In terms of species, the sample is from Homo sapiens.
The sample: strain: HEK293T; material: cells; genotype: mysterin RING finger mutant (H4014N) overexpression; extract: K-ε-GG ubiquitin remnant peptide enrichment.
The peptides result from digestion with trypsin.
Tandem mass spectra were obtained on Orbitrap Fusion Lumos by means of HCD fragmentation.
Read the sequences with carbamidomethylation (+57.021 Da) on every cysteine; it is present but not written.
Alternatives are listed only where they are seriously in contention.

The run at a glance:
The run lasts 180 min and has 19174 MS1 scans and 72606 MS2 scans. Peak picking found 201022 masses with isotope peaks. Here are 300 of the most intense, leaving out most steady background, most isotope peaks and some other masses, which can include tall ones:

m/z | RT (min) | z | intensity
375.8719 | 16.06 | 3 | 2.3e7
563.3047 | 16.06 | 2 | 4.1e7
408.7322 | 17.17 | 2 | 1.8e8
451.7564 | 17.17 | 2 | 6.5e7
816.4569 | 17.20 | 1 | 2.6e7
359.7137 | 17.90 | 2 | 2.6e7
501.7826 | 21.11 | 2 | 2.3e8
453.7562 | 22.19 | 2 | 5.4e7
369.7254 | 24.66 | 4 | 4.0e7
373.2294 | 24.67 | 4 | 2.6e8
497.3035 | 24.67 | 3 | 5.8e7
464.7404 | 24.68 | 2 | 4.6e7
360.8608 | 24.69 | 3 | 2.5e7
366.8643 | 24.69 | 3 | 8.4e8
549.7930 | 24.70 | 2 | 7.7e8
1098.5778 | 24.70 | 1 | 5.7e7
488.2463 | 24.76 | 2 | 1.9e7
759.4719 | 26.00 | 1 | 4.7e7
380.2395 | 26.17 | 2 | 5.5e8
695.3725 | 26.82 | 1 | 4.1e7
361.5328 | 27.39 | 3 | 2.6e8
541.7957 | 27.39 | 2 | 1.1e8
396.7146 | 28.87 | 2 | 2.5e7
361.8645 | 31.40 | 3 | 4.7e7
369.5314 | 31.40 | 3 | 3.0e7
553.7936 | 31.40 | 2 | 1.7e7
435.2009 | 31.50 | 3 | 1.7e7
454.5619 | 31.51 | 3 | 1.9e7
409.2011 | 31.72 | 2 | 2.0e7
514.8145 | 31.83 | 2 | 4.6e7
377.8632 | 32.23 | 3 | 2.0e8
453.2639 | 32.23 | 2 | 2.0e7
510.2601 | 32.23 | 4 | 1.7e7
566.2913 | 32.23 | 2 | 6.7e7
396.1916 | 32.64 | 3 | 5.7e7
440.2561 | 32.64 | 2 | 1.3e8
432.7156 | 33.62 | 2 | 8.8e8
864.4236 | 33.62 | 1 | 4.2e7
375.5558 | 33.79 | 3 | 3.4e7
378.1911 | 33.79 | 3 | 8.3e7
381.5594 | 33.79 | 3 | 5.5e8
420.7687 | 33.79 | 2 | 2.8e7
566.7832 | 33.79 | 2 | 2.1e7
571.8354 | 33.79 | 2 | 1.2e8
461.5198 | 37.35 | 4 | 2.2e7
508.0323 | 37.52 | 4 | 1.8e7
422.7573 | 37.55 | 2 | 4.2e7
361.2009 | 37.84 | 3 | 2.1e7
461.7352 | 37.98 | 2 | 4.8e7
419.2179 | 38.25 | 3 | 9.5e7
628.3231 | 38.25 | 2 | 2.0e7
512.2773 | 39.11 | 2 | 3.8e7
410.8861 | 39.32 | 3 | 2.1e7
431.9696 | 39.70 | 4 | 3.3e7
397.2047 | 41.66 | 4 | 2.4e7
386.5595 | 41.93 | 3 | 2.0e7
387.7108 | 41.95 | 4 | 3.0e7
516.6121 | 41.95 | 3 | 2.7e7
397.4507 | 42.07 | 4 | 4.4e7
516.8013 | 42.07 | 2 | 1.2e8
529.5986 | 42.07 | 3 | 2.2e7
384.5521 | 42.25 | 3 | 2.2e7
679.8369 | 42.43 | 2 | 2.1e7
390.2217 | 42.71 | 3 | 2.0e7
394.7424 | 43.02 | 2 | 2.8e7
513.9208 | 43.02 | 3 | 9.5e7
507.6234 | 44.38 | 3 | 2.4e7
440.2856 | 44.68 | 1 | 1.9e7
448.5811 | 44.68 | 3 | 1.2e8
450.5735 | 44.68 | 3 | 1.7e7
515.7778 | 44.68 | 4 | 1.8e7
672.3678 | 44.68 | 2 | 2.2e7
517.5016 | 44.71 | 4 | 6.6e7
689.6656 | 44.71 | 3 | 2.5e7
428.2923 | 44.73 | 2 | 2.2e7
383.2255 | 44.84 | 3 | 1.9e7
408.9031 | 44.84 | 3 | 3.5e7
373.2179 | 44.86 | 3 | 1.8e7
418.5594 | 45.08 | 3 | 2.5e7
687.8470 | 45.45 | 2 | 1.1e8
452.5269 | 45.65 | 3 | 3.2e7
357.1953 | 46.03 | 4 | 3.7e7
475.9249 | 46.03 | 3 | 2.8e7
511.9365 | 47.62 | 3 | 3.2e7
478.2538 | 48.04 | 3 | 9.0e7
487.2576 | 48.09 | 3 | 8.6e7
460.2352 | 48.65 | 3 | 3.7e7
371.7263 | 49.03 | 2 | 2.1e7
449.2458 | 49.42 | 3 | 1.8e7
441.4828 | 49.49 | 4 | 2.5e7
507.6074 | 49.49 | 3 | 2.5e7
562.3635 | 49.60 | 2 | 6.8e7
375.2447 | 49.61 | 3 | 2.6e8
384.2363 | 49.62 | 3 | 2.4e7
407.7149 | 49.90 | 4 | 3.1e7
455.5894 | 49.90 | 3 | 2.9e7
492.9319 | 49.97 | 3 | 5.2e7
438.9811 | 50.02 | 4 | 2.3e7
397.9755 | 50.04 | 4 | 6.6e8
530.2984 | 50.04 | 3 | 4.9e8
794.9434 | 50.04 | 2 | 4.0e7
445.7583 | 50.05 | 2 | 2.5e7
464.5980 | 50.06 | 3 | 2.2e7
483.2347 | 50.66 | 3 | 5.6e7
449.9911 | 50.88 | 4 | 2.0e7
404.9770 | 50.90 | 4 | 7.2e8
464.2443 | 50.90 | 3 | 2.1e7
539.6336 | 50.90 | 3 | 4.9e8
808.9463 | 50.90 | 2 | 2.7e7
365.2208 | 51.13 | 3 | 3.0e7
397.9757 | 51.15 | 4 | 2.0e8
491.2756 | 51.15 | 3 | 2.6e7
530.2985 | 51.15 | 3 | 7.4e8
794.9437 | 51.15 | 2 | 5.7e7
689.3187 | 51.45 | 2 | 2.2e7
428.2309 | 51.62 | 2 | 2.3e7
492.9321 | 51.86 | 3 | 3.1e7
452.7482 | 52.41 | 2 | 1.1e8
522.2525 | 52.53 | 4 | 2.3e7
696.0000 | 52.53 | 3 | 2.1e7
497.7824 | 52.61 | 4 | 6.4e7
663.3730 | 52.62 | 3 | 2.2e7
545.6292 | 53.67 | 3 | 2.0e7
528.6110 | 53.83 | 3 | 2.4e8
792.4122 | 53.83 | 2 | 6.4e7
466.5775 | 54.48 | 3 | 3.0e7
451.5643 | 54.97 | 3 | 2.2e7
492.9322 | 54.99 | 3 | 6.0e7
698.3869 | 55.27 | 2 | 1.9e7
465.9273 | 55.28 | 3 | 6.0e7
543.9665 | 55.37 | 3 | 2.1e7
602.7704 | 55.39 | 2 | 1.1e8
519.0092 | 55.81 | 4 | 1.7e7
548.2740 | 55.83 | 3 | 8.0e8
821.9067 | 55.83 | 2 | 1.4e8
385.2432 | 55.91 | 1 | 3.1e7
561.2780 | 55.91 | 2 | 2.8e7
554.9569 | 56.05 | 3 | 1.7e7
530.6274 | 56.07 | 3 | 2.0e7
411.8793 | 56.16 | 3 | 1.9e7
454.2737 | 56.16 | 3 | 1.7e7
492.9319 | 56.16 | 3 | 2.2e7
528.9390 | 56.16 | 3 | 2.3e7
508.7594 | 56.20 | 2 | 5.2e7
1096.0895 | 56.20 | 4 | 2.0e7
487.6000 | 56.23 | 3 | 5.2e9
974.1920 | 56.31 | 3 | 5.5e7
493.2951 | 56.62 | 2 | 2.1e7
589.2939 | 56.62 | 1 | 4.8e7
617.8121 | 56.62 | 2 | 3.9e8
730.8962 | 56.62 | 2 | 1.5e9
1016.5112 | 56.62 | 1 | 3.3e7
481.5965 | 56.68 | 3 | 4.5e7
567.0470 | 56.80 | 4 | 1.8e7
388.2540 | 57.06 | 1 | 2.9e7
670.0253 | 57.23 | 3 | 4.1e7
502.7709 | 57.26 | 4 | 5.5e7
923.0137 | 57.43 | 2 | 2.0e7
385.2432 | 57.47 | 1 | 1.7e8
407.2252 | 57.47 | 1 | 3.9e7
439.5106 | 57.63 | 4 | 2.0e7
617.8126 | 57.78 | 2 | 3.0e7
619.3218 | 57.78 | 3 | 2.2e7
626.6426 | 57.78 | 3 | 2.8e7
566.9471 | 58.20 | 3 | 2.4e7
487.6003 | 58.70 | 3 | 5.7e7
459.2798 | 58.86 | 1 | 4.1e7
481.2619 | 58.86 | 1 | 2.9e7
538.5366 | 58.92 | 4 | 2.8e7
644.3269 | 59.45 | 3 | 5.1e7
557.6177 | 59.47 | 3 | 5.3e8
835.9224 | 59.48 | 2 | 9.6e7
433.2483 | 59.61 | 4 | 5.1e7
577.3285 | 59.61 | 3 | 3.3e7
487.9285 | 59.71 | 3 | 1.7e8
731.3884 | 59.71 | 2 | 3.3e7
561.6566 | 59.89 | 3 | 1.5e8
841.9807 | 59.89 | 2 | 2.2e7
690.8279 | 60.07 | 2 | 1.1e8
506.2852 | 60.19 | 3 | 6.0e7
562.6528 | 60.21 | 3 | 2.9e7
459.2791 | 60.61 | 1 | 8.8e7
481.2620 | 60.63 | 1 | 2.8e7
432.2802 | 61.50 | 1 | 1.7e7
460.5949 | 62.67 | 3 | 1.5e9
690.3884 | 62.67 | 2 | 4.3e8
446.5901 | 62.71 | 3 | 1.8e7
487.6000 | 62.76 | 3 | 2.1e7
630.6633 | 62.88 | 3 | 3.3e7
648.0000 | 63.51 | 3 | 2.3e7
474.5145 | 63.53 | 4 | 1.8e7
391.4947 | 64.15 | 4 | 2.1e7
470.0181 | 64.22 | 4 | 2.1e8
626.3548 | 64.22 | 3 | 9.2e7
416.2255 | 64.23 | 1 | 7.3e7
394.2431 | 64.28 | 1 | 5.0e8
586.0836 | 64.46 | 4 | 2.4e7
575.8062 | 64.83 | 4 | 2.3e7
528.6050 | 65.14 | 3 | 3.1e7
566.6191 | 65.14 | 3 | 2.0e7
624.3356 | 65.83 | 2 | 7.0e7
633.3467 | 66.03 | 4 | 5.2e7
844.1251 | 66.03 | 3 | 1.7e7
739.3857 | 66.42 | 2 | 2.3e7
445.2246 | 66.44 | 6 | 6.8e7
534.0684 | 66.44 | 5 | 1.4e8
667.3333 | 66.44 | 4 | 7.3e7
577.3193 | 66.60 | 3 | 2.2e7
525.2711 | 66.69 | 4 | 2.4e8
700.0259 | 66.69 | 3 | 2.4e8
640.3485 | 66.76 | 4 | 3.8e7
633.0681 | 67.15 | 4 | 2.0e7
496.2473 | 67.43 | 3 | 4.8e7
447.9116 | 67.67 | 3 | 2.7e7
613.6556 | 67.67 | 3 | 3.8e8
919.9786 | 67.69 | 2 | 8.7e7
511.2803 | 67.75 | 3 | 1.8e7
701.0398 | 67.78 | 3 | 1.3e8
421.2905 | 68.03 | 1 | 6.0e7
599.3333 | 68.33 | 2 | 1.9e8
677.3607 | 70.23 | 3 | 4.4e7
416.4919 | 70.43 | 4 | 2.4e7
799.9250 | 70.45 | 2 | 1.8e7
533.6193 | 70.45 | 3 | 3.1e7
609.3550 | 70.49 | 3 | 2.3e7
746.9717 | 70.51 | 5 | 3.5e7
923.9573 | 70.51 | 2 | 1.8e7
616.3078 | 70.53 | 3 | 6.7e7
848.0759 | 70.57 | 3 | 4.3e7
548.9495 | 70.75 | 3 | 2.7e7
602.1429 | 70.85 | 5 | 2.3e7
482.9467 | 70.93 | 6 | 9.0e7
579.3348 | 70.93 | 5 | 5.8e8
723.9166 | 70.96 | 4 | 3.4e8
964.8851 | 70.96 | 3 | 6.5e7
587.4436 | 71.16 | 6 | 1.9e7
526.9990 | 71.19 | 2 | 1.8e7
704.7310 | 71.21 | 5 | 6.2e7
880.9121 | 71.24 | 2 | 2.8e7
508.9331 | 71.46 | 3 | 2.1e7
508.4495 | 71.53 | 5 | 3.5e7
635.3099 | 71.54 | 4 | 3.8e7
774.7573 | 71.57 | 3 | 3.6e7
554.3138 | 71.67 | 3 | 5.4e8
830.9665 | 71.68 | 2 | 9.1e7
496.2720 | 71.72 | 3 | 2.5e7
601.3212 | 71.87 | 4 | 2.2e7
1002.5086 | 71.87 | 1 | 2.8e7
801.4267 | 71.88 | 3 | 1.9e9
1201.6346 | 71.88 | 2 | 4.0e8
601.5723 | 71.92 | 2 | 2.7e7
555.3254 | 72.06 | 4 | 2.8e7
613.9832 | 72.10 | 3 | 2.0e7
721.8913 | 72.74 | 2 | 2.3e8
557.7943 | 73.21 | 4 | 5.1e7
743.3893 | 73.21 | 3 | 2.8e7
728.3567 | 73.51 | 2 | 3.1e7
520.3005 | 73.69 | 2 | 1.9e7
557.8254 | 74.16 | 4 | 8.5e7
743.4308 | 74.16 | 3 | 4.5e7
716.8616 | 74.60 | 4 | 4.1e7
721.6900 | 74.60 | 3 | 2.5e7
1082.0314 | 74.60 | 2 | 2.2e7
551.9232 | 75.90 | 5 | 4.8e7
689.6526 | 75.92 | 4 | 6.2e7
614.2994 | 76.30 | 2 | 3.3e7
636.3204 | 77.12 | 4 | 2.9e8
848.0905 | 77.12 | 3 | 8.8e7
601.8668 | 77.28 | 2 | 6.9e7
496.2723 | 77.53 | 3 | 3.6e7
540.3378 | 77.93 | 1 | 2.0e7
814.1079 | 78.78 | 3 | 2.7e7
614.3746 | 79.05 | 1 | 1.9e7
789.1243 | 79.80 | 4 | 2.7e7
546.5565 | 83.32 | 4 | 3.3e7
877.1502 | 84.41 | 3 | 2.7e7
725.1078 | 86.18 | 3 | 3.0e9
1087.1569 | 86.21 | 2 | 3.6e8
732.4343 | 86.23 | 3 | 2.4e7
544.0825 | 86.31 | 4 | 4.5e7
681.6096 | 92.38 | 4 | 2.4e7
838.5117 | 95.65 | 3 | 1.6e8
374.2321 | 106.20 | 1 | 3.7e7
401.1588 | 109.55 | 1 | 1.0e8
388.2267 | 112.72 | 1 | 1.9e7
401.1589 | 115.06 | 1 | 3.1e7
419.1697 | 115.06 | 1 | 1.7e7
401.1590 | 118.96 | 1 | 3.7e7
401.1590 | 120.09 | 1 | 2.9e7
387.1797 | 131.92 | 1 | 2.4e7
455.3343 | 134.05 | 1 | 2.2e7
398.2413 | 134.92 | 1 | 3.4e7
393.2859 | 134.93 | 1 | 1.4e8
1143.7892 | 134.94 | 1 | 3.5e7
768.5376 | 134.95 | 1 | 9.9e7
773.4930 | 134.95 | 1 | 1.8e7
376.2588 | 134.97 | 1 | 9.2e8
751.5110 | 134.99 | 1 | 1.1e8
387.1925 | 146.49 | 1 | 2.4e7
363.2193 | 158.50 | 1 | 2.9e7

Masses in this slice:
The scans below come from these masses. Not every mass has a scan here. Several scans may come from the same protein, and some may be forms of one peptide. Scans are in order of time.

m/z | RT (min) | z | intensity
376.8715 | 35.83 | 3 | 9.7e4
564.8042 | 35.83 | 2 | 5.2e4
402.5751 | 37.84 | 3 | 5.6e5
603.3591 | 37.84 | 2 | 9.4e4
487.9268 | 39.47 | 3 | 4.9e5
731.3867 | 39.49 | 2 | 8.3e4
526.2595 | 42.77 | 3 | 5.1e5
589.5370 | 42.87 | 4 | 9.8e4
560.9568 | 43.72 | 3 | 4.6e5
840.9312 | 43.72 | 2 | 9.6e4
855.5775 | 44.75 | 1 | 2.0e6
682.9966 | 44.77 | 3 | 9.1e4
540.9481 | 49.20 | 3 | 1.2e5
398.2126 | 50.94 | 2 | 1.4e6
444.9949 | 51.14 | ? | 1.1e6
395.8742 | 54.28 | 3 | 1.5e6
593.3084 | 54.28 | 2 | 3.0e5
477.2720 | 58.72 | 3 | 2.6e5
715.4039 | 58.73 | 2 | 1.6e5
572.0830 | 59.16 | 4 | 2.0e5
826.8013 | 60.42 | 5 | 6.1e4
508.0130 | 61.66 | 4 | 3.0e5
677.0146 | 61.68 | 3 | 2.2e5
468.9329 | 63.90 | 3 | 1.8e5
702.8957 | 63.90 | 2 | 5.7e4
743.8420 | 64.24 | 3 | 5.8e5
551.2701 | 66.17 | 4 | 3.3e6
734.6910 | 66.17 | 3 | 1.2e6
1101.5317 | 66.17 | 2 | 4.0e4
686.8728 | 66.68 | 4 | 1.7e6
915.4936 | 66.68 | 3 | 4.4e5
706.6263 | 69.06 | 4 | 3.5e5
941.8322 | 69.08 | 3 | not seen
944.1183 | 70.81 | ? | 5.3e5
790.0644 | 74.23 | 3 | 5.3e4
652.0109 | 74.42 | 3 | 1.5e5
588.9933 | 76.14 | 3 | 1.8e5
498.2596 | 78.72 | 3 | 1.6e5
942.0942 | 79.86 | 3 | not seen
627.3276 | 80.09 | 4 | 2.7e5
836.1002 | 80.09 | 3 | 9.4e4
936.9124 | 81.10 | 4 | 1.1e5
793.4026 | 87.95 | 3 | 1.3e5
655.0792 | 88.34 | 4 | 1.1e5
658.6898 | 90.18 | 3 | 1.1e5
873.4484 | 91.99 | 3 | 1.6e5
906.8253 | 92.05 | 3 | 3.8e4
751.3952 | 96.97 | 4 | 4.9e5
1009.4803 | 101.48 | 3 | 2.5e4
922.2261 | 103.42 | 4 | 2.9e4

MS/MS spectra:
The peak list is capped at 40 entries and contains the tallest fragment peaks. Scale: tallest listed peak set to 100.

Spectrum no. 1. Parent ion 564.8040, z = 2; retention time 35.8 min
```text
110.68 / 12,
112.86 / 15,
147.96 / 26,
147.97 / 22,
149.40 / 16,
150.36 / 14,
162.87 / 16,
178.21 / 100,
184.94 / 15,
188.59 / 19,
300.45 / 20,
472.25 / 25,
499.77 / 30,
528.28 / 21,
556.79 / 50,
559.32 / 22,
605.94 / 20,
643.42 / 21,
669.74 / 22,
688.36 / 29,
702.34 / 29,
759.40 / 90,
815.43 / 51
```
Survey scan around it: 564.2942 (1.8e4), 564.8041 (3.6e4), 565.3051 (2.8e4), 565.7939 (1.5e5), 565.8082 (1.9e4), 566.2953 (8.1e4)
Marked peaks: y4 at 472.25, y6 at 702.34, y7 at 815.43
Sequence: K[GG]ALTEPEAR [probable, 90%]

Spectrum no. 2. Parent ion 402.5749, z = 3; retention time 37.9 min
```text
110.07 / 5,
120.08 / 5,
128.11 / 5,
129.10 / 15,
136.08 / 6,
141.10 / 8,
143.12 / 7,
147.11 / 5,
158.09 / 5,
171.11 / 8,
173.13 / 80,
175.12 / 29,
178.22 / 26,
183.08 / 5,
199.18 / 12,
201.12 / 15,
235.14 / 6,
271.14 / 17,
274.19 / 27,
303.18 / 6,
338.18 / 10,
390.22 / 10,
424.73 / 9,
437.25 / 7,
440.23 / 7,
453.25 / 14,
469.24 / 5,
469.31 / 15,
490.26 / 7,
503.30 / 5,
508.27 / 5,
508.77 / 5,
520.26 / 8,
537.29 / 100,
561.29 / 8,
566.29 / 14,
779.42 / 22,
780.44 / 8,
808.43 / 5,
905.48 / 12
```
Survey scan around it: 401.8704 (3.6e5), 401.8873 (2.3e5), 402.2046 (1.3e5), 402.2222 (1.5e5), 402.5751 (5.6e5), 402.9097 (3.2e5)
Marked peaks: y1 at 175.12, y2 at 303.18, y3 at 440.23, y4 at 537.29, y5 at 779.42, y5++ at 390.22, y7++ at 503.30, b2 at 201.12, y1-NH3 at 158.09, y4-NH3 at 520.26, a2 at 173.13, internal LLK[GG] at 469.31, imm(H) at 110.07
Sequence: SLLLK[GG]PHQR [secure, 99%]

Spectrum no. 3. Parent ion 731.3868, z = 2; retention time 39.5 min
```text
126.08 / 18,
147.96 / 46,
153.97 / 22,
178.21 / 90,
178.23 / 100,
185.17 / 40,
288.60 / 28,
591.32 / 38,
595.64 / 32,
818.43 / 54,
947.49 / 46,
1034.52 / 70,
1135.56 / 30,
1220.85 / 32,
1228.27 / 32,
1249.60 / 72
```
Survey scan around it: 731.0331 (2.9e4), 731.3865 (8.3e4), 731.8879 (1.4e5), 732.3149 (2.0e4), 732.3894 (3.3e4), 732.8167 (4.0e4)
Marked peaks: y4 at 591.32, y6 at 818.43, y7 at 947.49, y8 at 1034.52, y9 at 1135.56, y10 at 1249.60, a2 at 185.17
Sequence: LVNTSENLSK[GG]SR [secure, 99%]

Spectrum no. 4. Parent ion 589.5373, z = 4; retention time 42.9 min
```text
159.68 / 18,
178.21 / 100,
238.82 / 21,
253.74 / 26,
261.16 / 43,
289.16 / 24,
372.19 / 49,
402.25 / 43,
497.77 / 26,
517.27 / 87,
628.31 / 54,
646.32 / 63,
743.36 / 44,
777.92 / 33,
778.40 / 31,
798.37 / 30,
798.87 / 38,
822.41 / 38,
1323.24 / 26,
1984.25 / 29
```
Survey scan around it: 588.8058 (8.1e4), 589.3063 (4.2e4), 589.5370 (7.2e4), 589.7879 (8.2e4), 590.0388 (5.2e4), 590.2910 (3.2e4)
Marked peaks: y2 at 289.16, y3 at 402.25, y4 at 517.27, y5 at 646.32, y6 at 743.36, y6++ at 372.19, y5-H2O at 628.31, b13-NH3++ at 798.37, b13-NH3++ 13C at 798.87
Sequence: K[GG]FQGIKHECQANGPEDLNR [uncertain, 60%] / KFQGIK[GG]HECQANGPEDLNR [outside chance, 30%]

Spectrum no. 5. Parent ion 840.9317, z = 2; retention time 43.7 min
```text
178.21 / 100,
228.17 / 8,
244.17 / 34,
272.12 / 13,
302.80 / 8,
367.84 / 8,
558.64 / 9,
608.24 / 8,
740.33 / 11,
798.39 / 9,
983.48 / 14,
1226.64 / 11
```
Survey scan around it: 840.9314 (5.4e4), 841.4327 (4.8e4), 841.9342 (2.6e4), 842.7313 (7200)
Marked peaks: y2 at 244.17, y8 at 798.39, y10 at 983.48, b3 at 272.12
Sequence: AAELAK[GG]GQGPGEVDPK [probable, 90%]

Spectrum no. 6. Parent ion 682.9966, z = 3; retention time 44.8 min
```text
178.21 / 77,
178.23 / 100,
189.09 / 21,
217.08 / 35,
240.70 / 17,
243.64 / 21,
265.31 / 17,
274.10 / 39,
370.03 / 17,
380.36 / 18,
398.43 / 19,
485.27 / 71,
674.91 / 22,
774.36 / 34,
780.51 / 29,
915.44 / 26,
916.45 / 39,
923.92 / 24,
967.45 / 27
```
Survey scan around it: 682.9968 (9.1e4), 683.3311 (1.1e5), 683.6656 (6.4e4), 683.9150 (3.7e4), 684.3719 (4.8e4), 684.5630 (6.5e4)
Marked peaks: y5 at 485.27, y13++ at 774.36, b2 at 217.08, b3 at 274.10, a2 at 189.09
Sequence: SEGLITEK[GG]CSSQQPPGSK [probable, 90%]

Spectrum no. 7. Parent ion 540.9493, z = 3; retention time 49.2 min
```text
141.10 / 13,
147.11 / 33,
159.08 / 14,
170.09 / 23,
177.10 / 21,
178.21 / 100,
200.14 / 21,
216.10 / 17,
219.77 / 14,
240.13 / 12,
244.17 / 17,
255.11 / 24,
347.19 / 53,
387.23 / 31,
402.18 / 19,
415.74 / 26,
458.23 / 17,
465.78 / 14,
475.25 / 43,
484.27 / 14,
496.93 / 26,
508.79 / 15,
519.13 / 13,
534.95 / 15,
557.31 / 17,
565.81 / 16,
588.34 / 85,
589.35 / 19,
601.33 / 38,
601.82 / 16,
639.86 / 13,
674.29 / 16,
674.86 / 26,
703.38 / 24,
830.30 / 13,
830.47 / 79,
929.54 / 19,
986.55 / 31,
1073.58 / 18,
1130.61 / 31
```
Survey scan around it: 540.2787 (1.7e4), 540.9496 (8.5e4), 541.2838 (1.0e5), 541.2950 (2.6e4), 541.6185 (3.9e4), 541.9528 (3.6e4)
Marked peaks: y1 at 147.11, y3 at 347.19, y4 at 475.25, y5 at 588.34, y6 at 830.47, y6++ at 415.74, y7 at 929.54, y8 at 986.55, y9 at 1073.58, y10 at 1130.61, y10++ at 565.81, y11++ at 601.33, y12++ at 674.86, y13++ at 703.38, b3 at 216.10, y4-NH3 at 458.23, b4-H2O at 255.11, b5-H2O at 402.18, b9-H2O at 674.29, prec-H2O+++ at 534.95, internal GT at 159.08
Sequence: GGTGFAGSGVK[GG]LQAEK [secure, 99%]

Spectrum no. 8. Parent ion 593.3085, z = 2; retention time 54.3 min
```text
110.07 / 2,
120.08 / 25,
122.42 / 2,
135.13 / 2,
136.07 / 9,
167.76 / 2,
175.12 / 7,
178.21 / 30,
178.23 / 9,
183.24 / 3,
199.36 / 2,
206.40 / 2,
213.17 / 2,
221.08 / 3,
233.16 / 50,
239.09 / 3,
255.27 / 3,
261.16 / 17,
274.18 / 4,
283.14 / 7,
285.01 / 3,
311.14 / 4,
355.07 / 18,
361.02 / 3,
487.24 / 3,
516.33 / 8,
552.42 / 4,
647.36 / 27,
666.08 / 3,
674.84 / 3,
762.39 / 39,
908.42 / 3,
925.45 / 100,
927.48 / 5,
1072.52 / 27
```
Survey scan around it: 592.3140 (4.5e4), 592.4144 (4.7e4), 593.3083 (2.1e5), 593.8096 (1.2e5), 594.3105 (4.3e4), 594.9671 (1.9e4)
Marked peaks: y1 at 175.12, y2 at 274.18, y3 at 516.33, y4 at 647.36, y5 at 762.39, y6 at 925.45, y7 at 1072.52, b2 at 261.16, y6-NH3 at 908.42, a2 at 233.16, internal FY-CO at 283.14, internal FY at 311.14, imm(F) at 120.08, imm(Y) at 136.07
Sequence: IFYDMK[GG]VR [secure, 99%]

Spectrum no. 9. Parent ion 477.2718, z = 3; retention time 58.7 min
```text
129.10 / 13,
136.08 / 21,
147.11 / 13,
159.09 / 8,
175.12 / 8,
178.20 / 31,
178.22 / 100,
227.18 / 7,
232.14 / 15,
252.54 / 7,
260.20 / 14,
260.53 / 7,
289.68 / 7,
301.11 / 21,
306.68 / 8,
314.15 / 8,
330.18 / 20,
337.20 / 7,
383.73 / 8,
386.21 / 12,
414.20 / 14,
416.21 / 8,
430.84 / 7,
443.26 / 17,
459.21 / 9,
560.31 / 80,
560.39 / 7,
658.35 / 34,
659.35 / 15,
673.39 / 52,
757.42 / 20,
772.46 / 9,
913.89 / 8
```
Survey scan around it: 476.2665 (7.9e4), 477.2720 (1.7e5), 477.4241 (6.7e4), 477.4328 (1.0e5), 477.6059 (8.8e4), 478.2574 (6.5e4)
Marked peaks: y1 at 147.11, y2 at 260.20, y5 at 560.31, y6 at 673.39, y6++ at 337.20, y7 at 772.46, b2 at 330.18, b5 at 658.35, b6 at 757.42, y1-H2O at 129.10, internal GNE at 301.11, internal LGNE at 414.20
Sequence: SK[GG]ISQVLGNEIK [secure, 99%]

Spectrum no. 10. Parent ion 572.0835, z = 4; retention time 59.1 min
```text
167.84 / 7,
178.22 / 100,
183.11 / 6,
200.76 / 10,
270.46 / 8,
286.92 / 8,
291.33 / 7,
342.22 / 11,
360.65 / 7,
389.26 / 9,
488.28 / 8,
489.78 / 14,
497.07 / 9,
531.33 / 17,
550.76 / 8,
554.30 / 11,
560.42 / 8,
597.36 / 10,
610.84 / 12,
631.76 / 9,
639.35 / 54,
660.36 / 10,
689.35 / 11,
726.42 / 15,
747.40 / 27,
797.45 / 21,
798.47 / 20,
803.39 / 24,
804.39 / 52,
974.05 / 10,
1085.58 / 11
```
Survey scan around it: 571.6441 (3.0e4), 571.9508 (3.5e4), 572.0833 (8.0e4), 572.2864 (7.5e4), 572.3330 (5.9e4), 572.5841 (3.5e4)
Marked peaks: y8++ at 489.78, y9++ at 554.30, y10++ at 610.84, y11++ at 639.35, y16++ at 974.05
Sequence: KPLTVLNK[GG]GLENPLPERPR [uncertain, 45%] / K[GG]PLTVLNKGLENPLPERPR [uncertain, 45%]

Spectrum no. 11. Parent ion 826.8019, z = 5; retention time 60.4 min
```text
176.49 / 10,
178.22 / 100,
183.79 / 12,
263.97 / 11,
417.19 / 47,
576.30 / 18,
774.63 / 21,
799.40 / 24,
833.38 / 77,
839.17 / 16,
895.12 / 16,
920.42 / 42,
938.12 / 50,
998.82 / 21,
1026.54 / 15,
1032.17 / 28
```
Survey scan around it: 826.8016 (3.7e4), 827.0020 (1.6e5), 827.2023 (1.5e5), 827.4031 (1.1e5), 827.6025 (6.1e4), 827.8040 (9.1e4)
Marked peaks: y6 at 576.30, y8 at 833.38, y8++ at 417.19, y9 at 920.42, b13++ at 799.40, b24+++ at 895.12, b25+++ at 938.12
Sequence: SPAIK[GG]YRPENTPEPVSTSVSHYGAEPTTVSPCPSSSAK [uncertain, 60%] / none of these [uncertain, 40%]

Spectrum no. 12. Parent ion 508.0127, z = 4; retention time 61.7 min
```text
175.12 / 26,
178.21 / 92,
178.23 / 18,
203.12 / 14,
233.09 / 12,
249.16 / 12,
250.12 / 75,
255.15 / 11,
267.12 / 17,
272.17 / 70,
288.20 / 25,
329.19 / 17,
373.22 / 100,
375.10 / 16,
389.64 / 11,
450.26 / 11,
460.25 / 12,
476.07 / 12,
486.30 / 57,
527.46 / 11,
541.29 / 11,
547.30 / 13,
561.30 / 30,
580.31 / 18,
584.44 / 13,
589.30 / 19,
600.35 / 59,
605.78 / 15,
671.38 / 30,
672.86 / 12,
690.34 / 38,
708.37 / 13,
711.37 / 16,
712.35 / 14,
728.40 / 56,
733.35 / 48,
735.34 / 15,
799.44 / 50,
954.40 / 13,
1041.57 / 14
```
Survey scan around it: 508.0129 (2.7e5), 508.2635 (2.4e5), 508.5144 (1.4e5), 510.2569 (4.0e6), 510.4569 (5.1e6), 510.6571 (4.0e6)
Marked peaks: y1 at 175.12, y2 at 272.17, y3 at 373.22, y4 at 486.30, y5 at 600.35, y6 at 671.38, y7 at 728.40, y8 at 799.44, y9 at 1041.57, y2-NH3 at 255.15, a2 at 250.12
Sequence: NYMSEHLLK[GG]AGANITPR [secure, 99%]

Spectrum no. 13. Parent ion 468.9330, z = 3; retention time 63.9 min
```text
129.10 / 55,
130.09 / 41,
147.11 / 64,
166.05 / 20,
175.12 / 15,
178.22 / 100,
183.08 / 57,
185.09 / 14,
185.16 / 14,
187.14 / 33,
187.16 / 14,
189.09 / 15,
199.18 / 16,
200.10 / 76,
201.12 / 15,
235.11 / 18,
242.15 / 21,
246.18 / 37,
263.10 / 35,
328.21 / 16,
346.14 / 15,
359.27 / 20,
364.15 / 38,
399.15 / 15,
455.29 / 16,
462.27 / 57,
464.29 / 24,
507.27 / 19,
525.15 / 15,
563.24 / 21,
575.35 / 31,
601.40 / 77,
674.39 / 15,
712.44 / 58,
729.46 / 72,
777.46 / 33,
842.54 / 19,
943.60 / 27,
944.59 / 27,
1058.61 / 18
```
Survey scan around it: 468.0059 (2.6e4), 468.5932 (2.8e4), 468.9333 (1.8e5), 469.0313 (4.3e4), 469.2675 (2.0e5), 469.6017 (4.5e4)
Marked peaks: y1 at 147.11, y2 at 246.18, y3 at 359.27, y4 at 601.40, y5 at 729.46, y6 at 842.54, y7 at 943.60, y8 at 1058.61, b2 at 200.10, b5 at 563.24, y1-H2O at 129.10, y1-NH3 at 130.09, y5-NH3 at 712.44, b2-NH3 at 183.08, internal FD-CO at 235.11, internal LQ at 242.15, internal FD at 263.10, internal FDT-H2O at 346.14, internal FDT at 364.15
Sequence: AQFDTLQK[GG]LVK [secure, 99%]

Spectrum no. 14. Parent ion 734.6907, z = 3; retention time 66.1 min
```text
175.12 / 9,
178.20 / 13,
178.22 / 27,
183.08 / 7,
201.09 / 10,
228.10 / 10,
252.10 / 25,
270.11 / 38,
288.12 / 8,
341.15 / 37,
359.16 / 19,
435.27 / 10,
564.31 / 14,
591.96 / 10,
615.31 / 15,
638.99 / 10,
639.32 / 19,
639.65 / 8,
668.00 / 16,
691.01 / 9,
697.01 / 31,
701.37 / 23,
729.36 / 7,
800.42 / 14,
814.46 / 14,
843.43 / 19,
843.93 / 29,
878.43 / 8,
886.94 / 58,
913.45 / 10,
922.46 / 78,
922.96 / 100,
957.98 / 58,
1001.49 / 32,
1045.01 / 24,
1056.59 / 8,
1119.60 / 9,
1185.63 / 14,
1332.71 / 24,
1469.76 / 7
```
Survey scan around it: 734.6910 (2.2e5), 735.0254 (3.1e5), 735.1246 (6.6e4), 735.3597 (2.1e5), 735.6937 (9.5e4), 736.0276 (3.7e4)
Marked peaks: y1 at 175.12, y3 at 435.27, y4 at 564.31, y5 at 701.37, y6 at 814.46, y7 at 1056.59, y8 at 1185.63, y9 at 1332.71, y10 at 1469.76, y12++ at 843.43, y13++ at 886.94, y14++ at 922.46, y15++ at 957.98, y15+++ at 638.99, y16++ at 1001.49, y16+++ at 668.00, y17++ at 1045.01, y17+++ at 697.01, b2 at 201.09, b3 at 288.12, b4 at 359.16, y13-NH3++ at 878.43, y14-H2O++ at 913.45, b2-H2O at 183.08, b3-H2O at 270.11, b4-H2O at 341.15, y15+++ 13C at 639.32, y12++ 13C at 843.93, y14++ 13C at 922.96
Sequence: [Acetyl]-ASSAASSEHFEK[GG]LHEIFR [secure, 99%]

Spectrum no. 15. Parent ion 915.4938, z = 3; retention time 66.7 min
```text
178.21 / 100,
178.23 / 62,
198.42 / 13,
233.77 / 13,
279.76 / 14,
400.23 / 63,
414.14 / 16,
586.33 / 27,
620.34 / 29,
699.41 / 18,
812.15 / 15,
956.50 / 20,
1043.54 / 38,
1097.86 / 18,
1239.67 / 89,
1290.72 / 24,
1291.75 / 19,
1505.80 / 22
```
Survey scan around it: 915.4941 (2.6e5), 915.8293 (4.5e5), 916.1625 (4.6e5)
Marked peaks: y3 at 400.23, y5 at 586.33, y6 at 699.41, y8 at 956.50, y9 at 1043.54, y11 at 1239.67, y11++ at 620.34, b11 at 1290.72, b13 at 1505.80
Sequence: AK[GG]AAIHQILTENTPVSEQLSVPQR [probable, 90%]

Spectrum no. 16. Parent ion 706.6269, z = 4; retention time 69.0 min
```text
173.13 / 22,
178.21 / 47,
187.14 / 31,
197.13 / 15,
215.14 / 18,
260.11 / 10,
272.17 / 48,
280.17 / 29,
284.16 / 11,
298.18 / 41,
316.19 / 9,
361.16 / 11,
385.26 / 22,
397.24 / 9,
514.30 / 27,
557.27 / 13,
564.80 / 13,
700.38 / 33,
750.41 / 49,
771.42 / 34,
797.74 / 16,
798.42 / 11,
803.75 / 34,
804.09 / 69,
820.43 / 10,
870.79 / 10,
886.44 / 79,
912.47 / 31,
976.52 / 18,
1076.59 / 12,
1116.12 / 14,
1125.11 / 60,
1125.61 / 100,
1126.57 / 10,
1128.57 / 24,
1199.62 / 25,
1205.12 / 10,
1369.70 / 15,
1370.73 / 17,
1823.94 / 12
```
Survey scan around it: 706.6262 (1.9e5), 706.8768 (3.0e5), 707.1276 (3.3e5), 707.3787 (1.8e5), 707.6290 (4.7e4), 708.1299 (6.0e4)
Marked peaks: y2 at 272.17, y3 at 385.26, y4 at 514.30, y5 at 700.38, y6 at 771.42, y7 at 886.44, y8 at 1128.57, y8++ at 564.80, y9 at 1199.62, y15 at 1823.94, y15++ at 912.47, y16++ at 976.52, y18++ at 1076.59, y19++ at 1125.11, y19+++ at 750.41, y20++ at 1205.12, y20+++ at 803.75, b2 at 215.14, b3 at 316.19, b2-H2O at 197.13, b3-H2O at 298.18, b4-H2O at 397.24, a2 at 187.14, internal VC at 260.11, internal TVC at 361.16, y20+++ 13C at 804.09, y19++ 13C at 1125.61
Sequence: LTTVCPTVKPQTQGLAK[GG]DAWEIPR [secure, 99%]

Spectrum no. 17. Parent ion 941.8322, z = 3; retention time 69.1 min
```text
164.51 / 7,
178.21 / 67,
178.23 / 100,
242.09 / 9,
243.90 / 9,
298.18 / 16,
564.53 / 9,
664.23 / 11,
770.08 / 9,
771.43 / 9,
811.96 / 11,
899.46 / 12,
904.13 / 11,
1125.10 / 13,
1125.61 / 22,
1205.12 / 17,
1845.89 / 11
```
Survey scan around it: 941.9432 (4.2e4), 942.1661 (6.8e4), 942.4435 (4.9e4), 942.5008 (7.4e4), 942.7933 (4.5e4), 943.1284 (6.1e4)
Marked peaks: y6 at 771.43, y19++ at 1125.10, y20++ at 1205.12, b3-H2O at 298.18, y19++ 13C at 1125.61
Sequence: LTTVCPTVKPQTQGLAK[GG]DAWEIPR [outside chance, 35%] / LTTVCPTVK[GG]PQTQGLAKDAWEIPR [outside chance, 25%] / none of these [uncertain, 40%]

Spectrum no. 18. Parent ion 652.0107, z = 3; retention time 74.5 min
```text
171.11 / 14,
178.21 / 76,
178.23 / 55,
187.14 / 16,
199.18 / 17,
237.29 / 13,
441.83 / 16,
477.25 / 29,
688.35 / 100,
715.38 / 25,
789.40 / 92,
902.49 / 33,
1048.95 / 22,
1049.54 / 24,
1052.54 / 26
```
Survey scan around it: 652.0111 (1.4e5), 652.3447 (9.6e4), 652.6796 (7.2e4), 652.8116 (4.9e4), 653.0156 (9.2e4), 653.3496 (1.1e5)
Marked peaks: y6 at 688.35, y7 at 789.40, y8 at 902.49, y9 at 1049.54, b2 at 171.11, b8 at 1052.54
Sequence: LGTVYEK[GG]FITPEDLSK [probable, 90%]

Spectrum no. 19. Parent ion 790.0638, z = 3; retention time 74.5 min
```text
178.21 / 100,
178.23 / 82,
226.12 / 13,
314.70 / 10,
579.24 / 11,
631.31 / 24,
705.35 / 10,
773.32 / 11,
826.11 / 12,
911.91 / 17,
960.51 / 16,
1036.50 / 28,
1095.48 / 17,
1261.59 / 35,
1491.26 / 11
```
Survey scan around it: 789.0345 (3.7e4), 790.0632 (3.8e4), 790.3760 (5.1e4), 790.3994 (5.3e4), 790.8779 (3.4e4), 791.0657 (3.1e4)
Marked peaks: y9 at 1036.50, y11 at 1261.59, y11++ at 631.31, b9 at 960.51
Sequence: IGSFTIQNVFPQSDGDSSK[GG]VK [uncertain, 55%] / none of these [uncertain, 45%]

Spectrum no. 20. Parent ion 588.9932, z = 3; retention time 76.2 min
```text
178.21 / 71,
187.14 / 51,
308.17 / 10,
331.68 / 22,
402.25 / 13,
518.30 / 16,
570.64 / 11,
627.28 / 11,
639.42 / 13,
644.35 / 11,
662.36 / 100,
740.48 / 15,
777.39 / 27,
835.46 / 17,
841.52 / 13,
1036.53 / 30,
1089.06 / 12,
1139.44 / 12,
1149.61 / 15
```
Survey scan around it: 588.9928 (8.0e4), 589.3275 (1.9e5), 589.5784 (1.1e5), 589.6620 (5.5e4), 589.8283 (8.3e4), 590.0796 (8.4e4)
Marked peaks: y4 at 402.25, y6 at 662.36, y6++ at 331.68, y7 at 777.39, b5 at 639.42, b7 at 841.52
Sequence: LK[GG]VLATTFDPYLGGR [probable, 90%]

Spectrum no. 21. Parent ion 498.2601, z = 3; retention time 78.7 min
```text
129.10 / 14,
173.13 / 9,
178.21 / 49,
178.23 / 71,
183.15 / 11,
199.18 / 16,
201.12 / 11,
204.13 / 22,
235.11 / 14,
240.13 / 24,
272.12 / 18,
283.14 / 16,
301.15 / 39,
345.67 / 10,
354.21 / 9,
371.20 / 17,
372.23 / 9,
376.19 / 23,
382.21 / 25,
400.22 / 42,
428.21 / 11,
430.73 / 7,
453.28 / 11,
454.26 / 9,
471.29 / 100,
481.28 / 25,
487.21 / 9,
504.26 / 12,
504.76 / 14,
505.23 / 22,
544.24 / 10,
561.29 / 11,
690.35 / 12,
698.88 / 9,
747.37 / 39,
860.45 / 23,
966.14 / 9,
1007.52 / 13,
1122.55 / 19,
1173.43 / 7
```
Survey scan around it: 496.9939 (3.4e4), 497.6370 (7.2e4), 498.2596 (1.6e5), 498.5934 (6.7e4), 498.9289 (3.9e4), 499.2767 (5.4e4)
Marked peaks: y2 at 204.13, y4 at 376.19, y5 at 505.23, y6 at 747.37, y7 at 860.45, y7++ at 430.73, y8 at 1007.52, y8++ at 504.26, y9 at 1122.55, y1-H2O at 129.10, y3-H2O at 301.15, y5-H2O at 487.21, b3-H2O at 240.13, internal K[GG]EGD at 544.24
Sequence: GSLLDFLK[GG]EGDGK [secure, 99%]

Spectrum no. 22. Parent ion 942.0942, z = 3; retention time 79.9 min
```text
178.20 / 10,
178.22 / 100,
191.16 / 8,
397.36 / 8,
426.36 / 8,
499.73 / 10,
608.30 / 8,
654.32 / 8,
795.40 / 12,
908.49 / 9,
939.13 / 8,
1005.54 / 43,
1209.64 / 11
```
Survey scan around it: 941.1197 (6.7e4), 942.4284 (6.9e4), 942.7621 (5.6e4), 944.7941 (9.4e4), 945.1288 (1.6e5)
Marked peaks: y6 at 795.40, y7 at 908.49, y8 at 1005.54, y10 at 1209.64
Sequence: NMYQCQMGK[GG]QTMGFPLLTYQDR [uncertain, 60%] / none of these [uncertain, 40%]

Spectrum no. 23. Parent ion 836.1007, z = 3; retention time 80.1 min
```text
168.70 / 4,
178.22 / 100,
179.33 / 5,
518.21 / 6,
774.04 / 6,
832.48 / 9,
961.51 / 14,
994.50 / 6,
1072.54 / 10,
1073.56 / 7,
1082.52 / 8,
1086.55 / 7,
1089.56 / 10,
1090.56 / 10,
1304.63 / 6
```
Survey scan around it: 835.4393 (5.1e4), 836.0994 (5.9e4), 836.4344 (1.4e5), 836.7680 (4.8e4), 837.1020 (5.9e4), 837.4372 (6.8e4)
Marked peaks: y6 at 832.48, y7 at 961.51, y8 at 1089.56, y18++ at 1082.52, b12 at 1304.63, y8-NH3 at 1072.54
Sequence: TLKPGTMMPEAFLQEAQIMK[GG]K [probable, 90%]

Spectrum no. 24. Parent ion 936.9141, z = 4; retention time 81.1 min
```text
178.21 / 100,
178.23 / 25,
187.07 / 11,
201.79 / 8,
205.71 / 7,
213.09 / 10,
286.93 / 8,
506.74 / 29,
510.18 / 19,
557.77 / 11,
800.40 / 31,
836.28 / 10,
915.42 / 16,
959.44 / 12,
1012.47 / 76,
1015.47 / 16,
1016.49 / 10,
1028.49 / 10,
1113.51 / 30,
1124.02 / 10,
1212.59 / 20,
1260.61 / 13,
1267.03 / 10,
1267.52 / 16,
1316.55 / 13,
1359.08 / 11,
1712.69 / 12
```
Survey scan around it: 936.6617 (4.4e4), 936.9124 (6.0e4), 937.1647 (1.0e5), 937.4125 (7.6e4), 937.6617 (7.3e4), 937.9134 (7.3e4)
Marked peaks: y6 at 800.40, y7 at 915.42, y8 at 1012.47, y8++ at 506.74, y9 at 1113.51, y10 at 1212.59, y16++ at 959.44, b2 at 187.07, internal DP at 213.09, internal PCHD at 510.18
Sequence: DAVK[GG]DFDCCCLSLQPCHDPVVTPDGYLYER at M+1 [uncertain, 55%] / none of these [uncertain, 45%]

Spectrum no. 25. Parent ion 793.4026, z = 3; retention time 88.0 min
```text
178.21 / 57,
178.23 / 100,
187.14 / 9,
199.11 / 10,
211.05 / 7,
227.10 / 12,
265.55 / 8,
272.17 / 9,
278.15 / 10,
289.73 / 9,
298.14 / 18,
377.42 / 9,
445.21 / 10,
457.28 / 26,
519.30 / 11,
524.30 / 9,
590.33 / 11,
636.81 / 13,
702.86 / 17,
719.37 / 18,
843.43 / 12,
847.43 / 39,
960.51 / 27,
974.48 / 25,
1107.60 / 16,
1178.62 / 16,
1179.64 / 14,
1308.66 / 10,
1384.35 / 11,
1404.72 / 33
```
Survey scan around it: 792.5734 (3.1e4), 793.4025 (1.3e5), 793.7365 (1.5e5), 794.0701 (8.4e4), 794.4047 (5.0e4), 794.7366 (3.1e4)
Marked peaks: y2 at 278.15, y4 at 519.30, y5 at 590.33, y6 at 719.37, y7 at 847.43, y8 at 960.51, y9 at 1107.60, y10 at 1178.62, y12 at 1404.72, y12++ at 702.86, b3 at 457.28, b7 at 843.43, b8 at 974.48, a2 at 187.14, internal PE-CO at 199.11, internal PE at 227.10, internal PEA at 298.14, internal PEAF at 445.21
Sequence: TLK[GG]PGTMMPEAFLQEAQIMK [secure, 99%]

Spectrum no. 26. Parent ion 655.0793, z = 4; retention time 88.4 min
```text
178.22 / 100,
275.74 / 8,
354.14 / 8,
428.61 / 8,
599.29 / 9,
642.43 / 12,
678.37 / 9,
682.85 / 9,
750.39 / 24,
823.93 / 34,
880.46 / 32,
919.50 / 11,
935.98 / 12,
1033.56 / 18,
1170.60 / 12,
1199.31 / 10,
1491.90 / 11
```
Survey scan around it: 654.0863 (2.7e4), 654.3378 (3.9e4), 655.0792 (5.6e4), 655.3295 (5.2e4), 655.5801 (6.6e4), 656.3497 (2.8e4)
Marked peaks: y4 at 678.37, y6 at 919.50, y7 at 1033.56, y8 at 1170.60, y11++ at 750.39, y12++ at 823.93, y13++ at 880.46, b5 at 599.29, y14-NH3++ at 935.98, b3-H2O at 354.14
Sequence: EQNLNMQLFSEIHNLQNK[GG]FR [probable, 90%]

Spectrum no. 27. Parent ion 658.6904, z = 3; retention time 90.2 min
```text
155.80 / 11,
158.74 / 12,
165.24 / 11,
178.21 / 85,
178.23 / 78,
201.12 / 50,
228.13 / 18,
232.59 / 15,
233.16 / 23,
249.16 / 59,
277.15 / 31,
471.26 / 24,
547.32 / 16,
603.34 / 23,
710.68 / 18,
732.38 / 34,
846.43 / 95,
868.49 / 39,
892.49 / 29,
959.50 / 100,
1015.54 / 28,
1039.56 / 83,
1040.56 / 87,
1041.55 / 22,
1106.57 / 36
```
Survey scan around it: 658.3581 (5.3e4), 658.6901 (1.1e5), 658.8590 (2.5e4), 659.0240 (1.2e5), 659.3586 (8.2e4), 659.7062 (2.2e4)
Marked peaks: y5 at 603.34, y6 at 732.38, y7 at 846.43, y8 at 959.50, y9 at 1106.57, b3 at 471.26, b7 at 868.49, b8 at 1015.54, a2 at 201.12, internal NL at 228.13
Sequence: DLK[GG]LGNLFLNEDLEVK [probable, 90%]

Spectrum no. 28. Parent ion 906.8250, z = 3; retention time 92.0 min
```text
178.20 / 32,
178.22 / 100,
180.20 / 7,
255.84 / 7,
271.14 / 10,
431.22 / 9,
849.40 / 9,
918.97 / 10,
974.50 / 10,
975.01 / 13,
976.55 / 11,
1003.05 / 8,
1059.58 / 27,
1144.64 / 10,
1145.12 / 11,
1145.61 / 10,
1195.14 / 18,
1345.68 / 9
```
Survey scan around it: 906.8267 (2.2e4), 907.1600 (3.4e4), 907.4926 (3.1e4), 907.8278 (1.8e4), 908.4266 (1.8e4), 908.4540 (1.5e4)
Marked peaks: y8 at 976.55, y19++ at 1059.58, y21++ at 1144.64, y22++ at 1195.14, b3 at 431.22
Sequence: SK[GG]TGLGLLQDSGLCVVADKLNFIR [uncertain, 60%] / none of these [uncertain, 40%]

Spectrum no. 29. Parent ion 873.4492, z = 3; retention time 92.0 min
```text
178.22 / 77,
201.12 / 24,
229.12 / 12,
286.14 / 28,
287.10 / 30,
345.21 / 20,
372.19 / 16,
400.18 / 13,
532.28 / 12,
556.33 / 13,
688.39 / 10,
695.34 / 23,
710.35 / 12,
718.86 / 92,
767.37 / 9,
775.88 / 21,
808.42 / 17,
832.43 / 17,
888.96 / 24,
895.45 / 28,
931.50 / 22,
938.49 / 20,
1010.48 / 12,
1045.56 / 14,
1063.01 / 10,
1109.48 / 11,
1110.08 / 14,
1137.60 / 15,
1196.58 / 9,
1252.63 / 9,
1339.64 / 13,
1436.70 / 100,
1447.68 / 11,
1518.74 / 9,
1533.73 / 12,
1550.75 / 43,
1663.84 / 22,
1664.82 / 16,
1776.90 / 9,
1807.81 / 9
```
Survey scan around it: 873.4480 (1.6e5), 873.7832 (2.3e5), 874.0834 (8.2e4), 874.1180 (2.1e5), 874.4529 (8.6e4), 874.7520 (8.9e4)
Marked peaks: y4 at 532.28, y5 at 695.34, y6 at 808.42, y7 at 895.45, y8 at 1137.60, y9 at 1252.63, y10 at 1339.64, y11 at 1436.70, y11++ at 718.86, y12 at 1550.75, y12++ at 775.88, y13 at 1663.84, y13++ at 832.43, y14 at 1776.90, y14++ at 888.96, y15++ at 938.49, y17++ at 1045.56, y18++ at 1110.08, b3 at 287.10, b4 at 400.18, y11-NH3++ at 710.35, y12-NH3 at 1533.73, y12-NH3++ at 767.37, a4 at 372.19, internal SL at 201.12
Sequence: GDNLETLVLLNPSDK[GG]SLYDELR [secure, 99%]

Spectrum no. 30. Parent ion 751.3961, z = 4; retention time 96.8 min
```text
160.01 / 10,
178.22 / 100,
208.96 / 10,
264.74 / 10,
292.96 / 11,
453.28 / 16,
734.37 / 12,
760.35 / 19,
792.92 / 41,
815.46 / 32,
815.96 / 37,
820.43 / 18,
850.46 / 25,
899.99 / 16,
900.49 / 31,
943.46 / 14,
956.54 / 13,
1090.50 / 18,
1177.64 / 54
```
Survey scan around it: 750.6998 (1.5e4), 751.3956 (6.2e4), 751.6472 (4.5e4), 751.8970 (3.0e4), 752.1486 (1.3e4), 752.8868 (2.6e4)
Marked peaks: -
Sequence: no confident match

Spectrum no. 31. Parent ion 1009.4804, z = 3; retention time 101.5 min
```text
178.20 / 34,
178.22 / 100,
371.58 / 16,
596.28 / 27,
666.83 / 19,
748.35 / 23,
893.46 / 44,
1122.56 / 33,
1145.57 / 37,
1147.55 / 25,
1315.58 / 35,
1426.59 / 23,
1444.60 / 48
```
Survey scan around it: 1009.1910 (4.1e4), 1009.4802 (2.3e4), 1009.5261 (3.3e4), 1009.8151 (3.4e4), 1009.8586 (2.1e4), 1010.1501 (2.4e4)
Marked peaks: y11 at 1315.58, y12 at 1444.60, b10 at 1145.57, y12-H2O at 1426.59
Sequence: K[GG]LMSANASDLPLNIECFMNDLDVSSK [uncertain, 60%] / none of these [uncertain, 40%]

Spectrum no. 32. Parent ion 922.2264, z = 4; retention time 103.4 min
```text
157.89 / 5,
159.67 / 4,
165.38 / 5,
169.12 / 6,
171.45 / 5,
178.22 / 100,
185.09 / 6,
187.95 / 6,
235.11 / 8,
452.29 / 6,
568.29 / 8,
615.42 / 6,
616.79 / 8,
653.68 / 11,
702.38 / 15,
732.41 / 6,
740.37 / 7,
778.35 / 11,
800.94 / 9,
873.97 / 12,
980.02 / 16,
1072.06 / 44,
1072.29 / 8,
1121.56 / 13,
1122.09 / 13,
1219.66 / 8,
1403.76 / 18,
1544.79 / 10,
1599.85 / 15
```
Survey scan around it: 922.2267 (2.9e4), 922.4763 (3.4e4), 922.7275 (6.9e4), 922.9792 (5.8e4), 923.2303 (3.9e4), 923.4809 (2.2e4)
Marked peaks: y10 at 1219.66, y12 at 1403.76, y12++ at 702.38, y14 at 1599.85, y15++ at 873.97, y17++ at 980.02, y17+++ at 653.68, y19++ at 1072.06, b5 at 778.35, b9++ at 616.79, a2 at 235.11, internal PS at 185.09, internal PLDEL at 568.29
Sequence: DFCK[GG]IPLDELVVPSPDFPVPSPYLLSDKEVR [probable, 90%]

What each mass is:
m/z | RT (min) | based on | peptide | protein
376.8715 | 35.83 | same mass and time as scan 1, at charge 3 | K[GG]ALTEPEAR | PLK1
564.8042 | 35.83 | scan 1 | K[GG]ALTEPEAR | PLK1
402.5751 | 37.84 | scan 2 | SLLLK[GG]PHQR | PLK1
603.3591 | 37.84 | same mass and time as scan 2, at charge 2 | SLLLK[GG]PHQR | PLK1
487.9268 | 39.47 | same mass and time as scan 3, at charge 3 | LVNTSENLSK[GG]SR | VTI1B
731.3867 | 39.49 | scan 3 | LVNTSENLSK[GG]SR | VTI1B
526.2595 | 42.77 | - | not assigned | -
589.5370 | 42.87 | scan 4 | K[GG]FQGIKHECQANGPEDLNR (site uncertain) | DSTN
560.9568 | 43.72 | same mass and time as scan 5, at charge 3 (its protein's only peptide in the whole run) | AAELAK[GG]GQGPGEVDPK | NDUFB7 (rests on one peptide)
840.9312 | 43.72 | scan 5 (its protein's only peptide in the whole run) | AAELAK[GG]GQGPGEVDPK | NDUFB7 (rests on one peptide)
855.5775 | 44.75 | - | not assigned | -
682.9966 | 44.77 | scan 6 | SEGLITEK[GG]CSSQQPPGSK | CDK5RAP2
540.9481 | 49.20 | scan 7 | GGTGFAGSGVK[GG]LQAEK | NOSIP
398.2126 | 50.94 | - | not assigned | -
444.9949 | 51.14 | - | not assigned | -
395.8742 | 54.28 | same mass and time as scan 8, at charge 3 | IFYDMK[GG]VR | DSTN
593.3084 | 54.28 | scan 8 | IFYDMK[GG]VR | DSTN
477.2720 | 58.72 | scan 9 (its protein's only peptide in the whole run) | SK[GG]ISQVLGNEIK | TP53I11 (rests on one peptide)
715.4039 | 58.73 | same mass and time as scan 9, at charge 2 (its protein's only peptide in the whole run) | SK[GG]ISQVLGNEIK | TP53I11 (rests on one peptide)
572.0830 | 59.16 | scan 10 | KPLTVLNK[GG]GLENPLPERPR (site uncertain) | PLK1
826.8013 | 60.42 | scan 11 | SPAIK[GG]YRPENTPEPVSTSVSHYGAEPTTVSPCPSSSAK (uncertain) | YES1, if the peptide is right
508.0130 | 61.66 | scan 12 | NYMSEHLLK[GG]AGANITPR | PLK1
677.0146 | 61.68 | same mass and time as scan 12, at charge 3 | NYMSEHLLK[GG]AGANITPR | PLK1
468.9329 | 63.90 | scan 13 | AQFDTLQK[GG]LVK | YES1
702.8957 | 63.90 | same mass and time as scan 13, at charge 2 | AQFDTLQK[GG]LVK | YES1
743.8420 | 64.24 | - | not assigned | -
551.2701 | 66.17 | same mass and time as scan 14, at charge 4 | [Acetyl]-ASSAASSEHFEK[GG]LHEIFR | VTI1B
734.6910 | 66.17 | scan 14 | [Acetyl]-ASSAASSEHFEK[GG]LHEIFR | VTI1B
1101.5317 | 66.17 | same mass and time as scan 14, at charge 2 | [Acetyl]-ASSAASSEHFEK[GG]LHEIFR | VTI1B
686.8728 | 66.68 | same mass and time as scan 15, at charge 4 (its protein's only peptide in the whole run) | AK[GG]AAIHQILTENTPVSEQLSVPQR | TDRKH (rests on one peptide)
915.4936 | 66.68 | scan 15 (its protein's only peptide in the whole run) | AK[GG]AAIHQILTENTPVSEQLSVPQR | TDRKH (rests on one peptide)
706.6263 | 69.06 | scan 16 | LTTVCPTVKPQTQGLAK[GG]DAWEIPR | YES1
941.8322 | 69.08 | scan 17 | LTTVCPTVKPQTQGLAK[GG]DAWEIPR (only a guess) | YES1, if the peptide is right
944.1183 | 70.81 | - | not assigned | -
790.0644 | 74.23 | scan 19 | IGSFTIQNVFPQSDGDSSK[GG]VK (uncertain) | HSPA4L, if the peptide is right
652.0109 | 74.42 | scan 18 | LGTVYEK[GG]FITPEDLSK | HSPA4L
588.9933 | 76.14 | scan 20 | LK[GG]VLATTFDPYLGGR | HSPA4L
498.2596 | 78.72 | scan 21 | GSLLDFLK[GG]EGDGK | YES1
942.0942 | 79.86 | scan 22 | NMYQCQMGK[GG]QTMGFPLLTYQDR (uncertain) | POLR1B, if the peptide is right
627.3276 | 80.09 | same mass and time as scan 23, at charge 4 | TLKPGTMMPEAFLQEAQIMK[GG]K | YES1
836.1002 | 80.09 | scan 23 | TLKPGTMMPEAFLQEAQIMK[GG]K | YES1
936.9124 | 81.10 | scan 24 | DAVK[GG]DFDCCCLSLQPCHDPVVTPDGYLYER at M+1 (uncertain) | NOSIP, if the peptide is right
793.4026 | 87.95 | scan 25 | TLK[GG]PGTMMPEAFLQEAQIMK | YES1
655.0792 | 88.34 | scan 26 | EQNLNMQLFSEIHNLQNK[GG]FR | CDK5RAP2
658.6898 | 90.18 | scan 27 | DLK[GG]LGNLFLNEDLEVK | PLK1
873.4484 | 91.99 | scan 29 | GDNLETLVLLNPSDK[GG]SLYDELR | MAP1S
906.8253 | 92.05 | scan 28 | SK[GG]TGLGLLQDSGLCVVADKLNFIR (uncertain) | POLR1B, if the peptide is right
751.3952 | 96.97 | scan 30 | not assigned | -
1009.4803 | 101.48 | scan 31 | K[GG]LMSANASDLPLNIECFMNDLDVSSK (uncertain) | HSPA4L, if the peptide is right
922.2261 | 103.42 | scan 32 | DFCK[GG]IPLDELVVPSPDFPVPSPYLLSDKEVR | BEND3

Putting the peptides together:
- Scans 1, 2, 10, 12 and 27: 5 peptides of Serine/threonine-protein kinase PLK1 (PLK1, P53350). These scans cover residues 87-95, 146-154, 176-191, 338-356 and 484-500 of its 603 residues.
- Scans 3 and 14: 2 peptides of Vesicle transport through interaction with t-SNAREs homolog 1B (VTI1B, Q9UEU0). These scans cover residues 2-19 and 181-192 of its 232 residues.
- Scans 4 and 8: 2 peptides of Destrin (DSTN, P60981). These scans cover residues 14-21 and 127-145 of its 165 residues.
- Scans 6 and 26: 2 peptides of CDK5 regulatory subunit-associated protein 2 (CDK5RAP2, Q96SN8). These scans cover residues 520-537 and 1216-1235 of its 1893 residues.
- Scans 13, 16, 21, 23 and 25: 5 peptides of Tyrosine-protein kinase Yes (YES1, P07947). These scans cover residues 228-238, 251-274, 306-326 and 354-366 of its 543 residues. Scans 11 and 17 may belong here too.
- Scans 18 and 20: 2 peptides of Heat shock 70 kDa protein 4L (HSPA4L, O95757). These scans cover residues 220-234 and 635-650 of its 839 residues. Scans 19 and 31 may belong here too.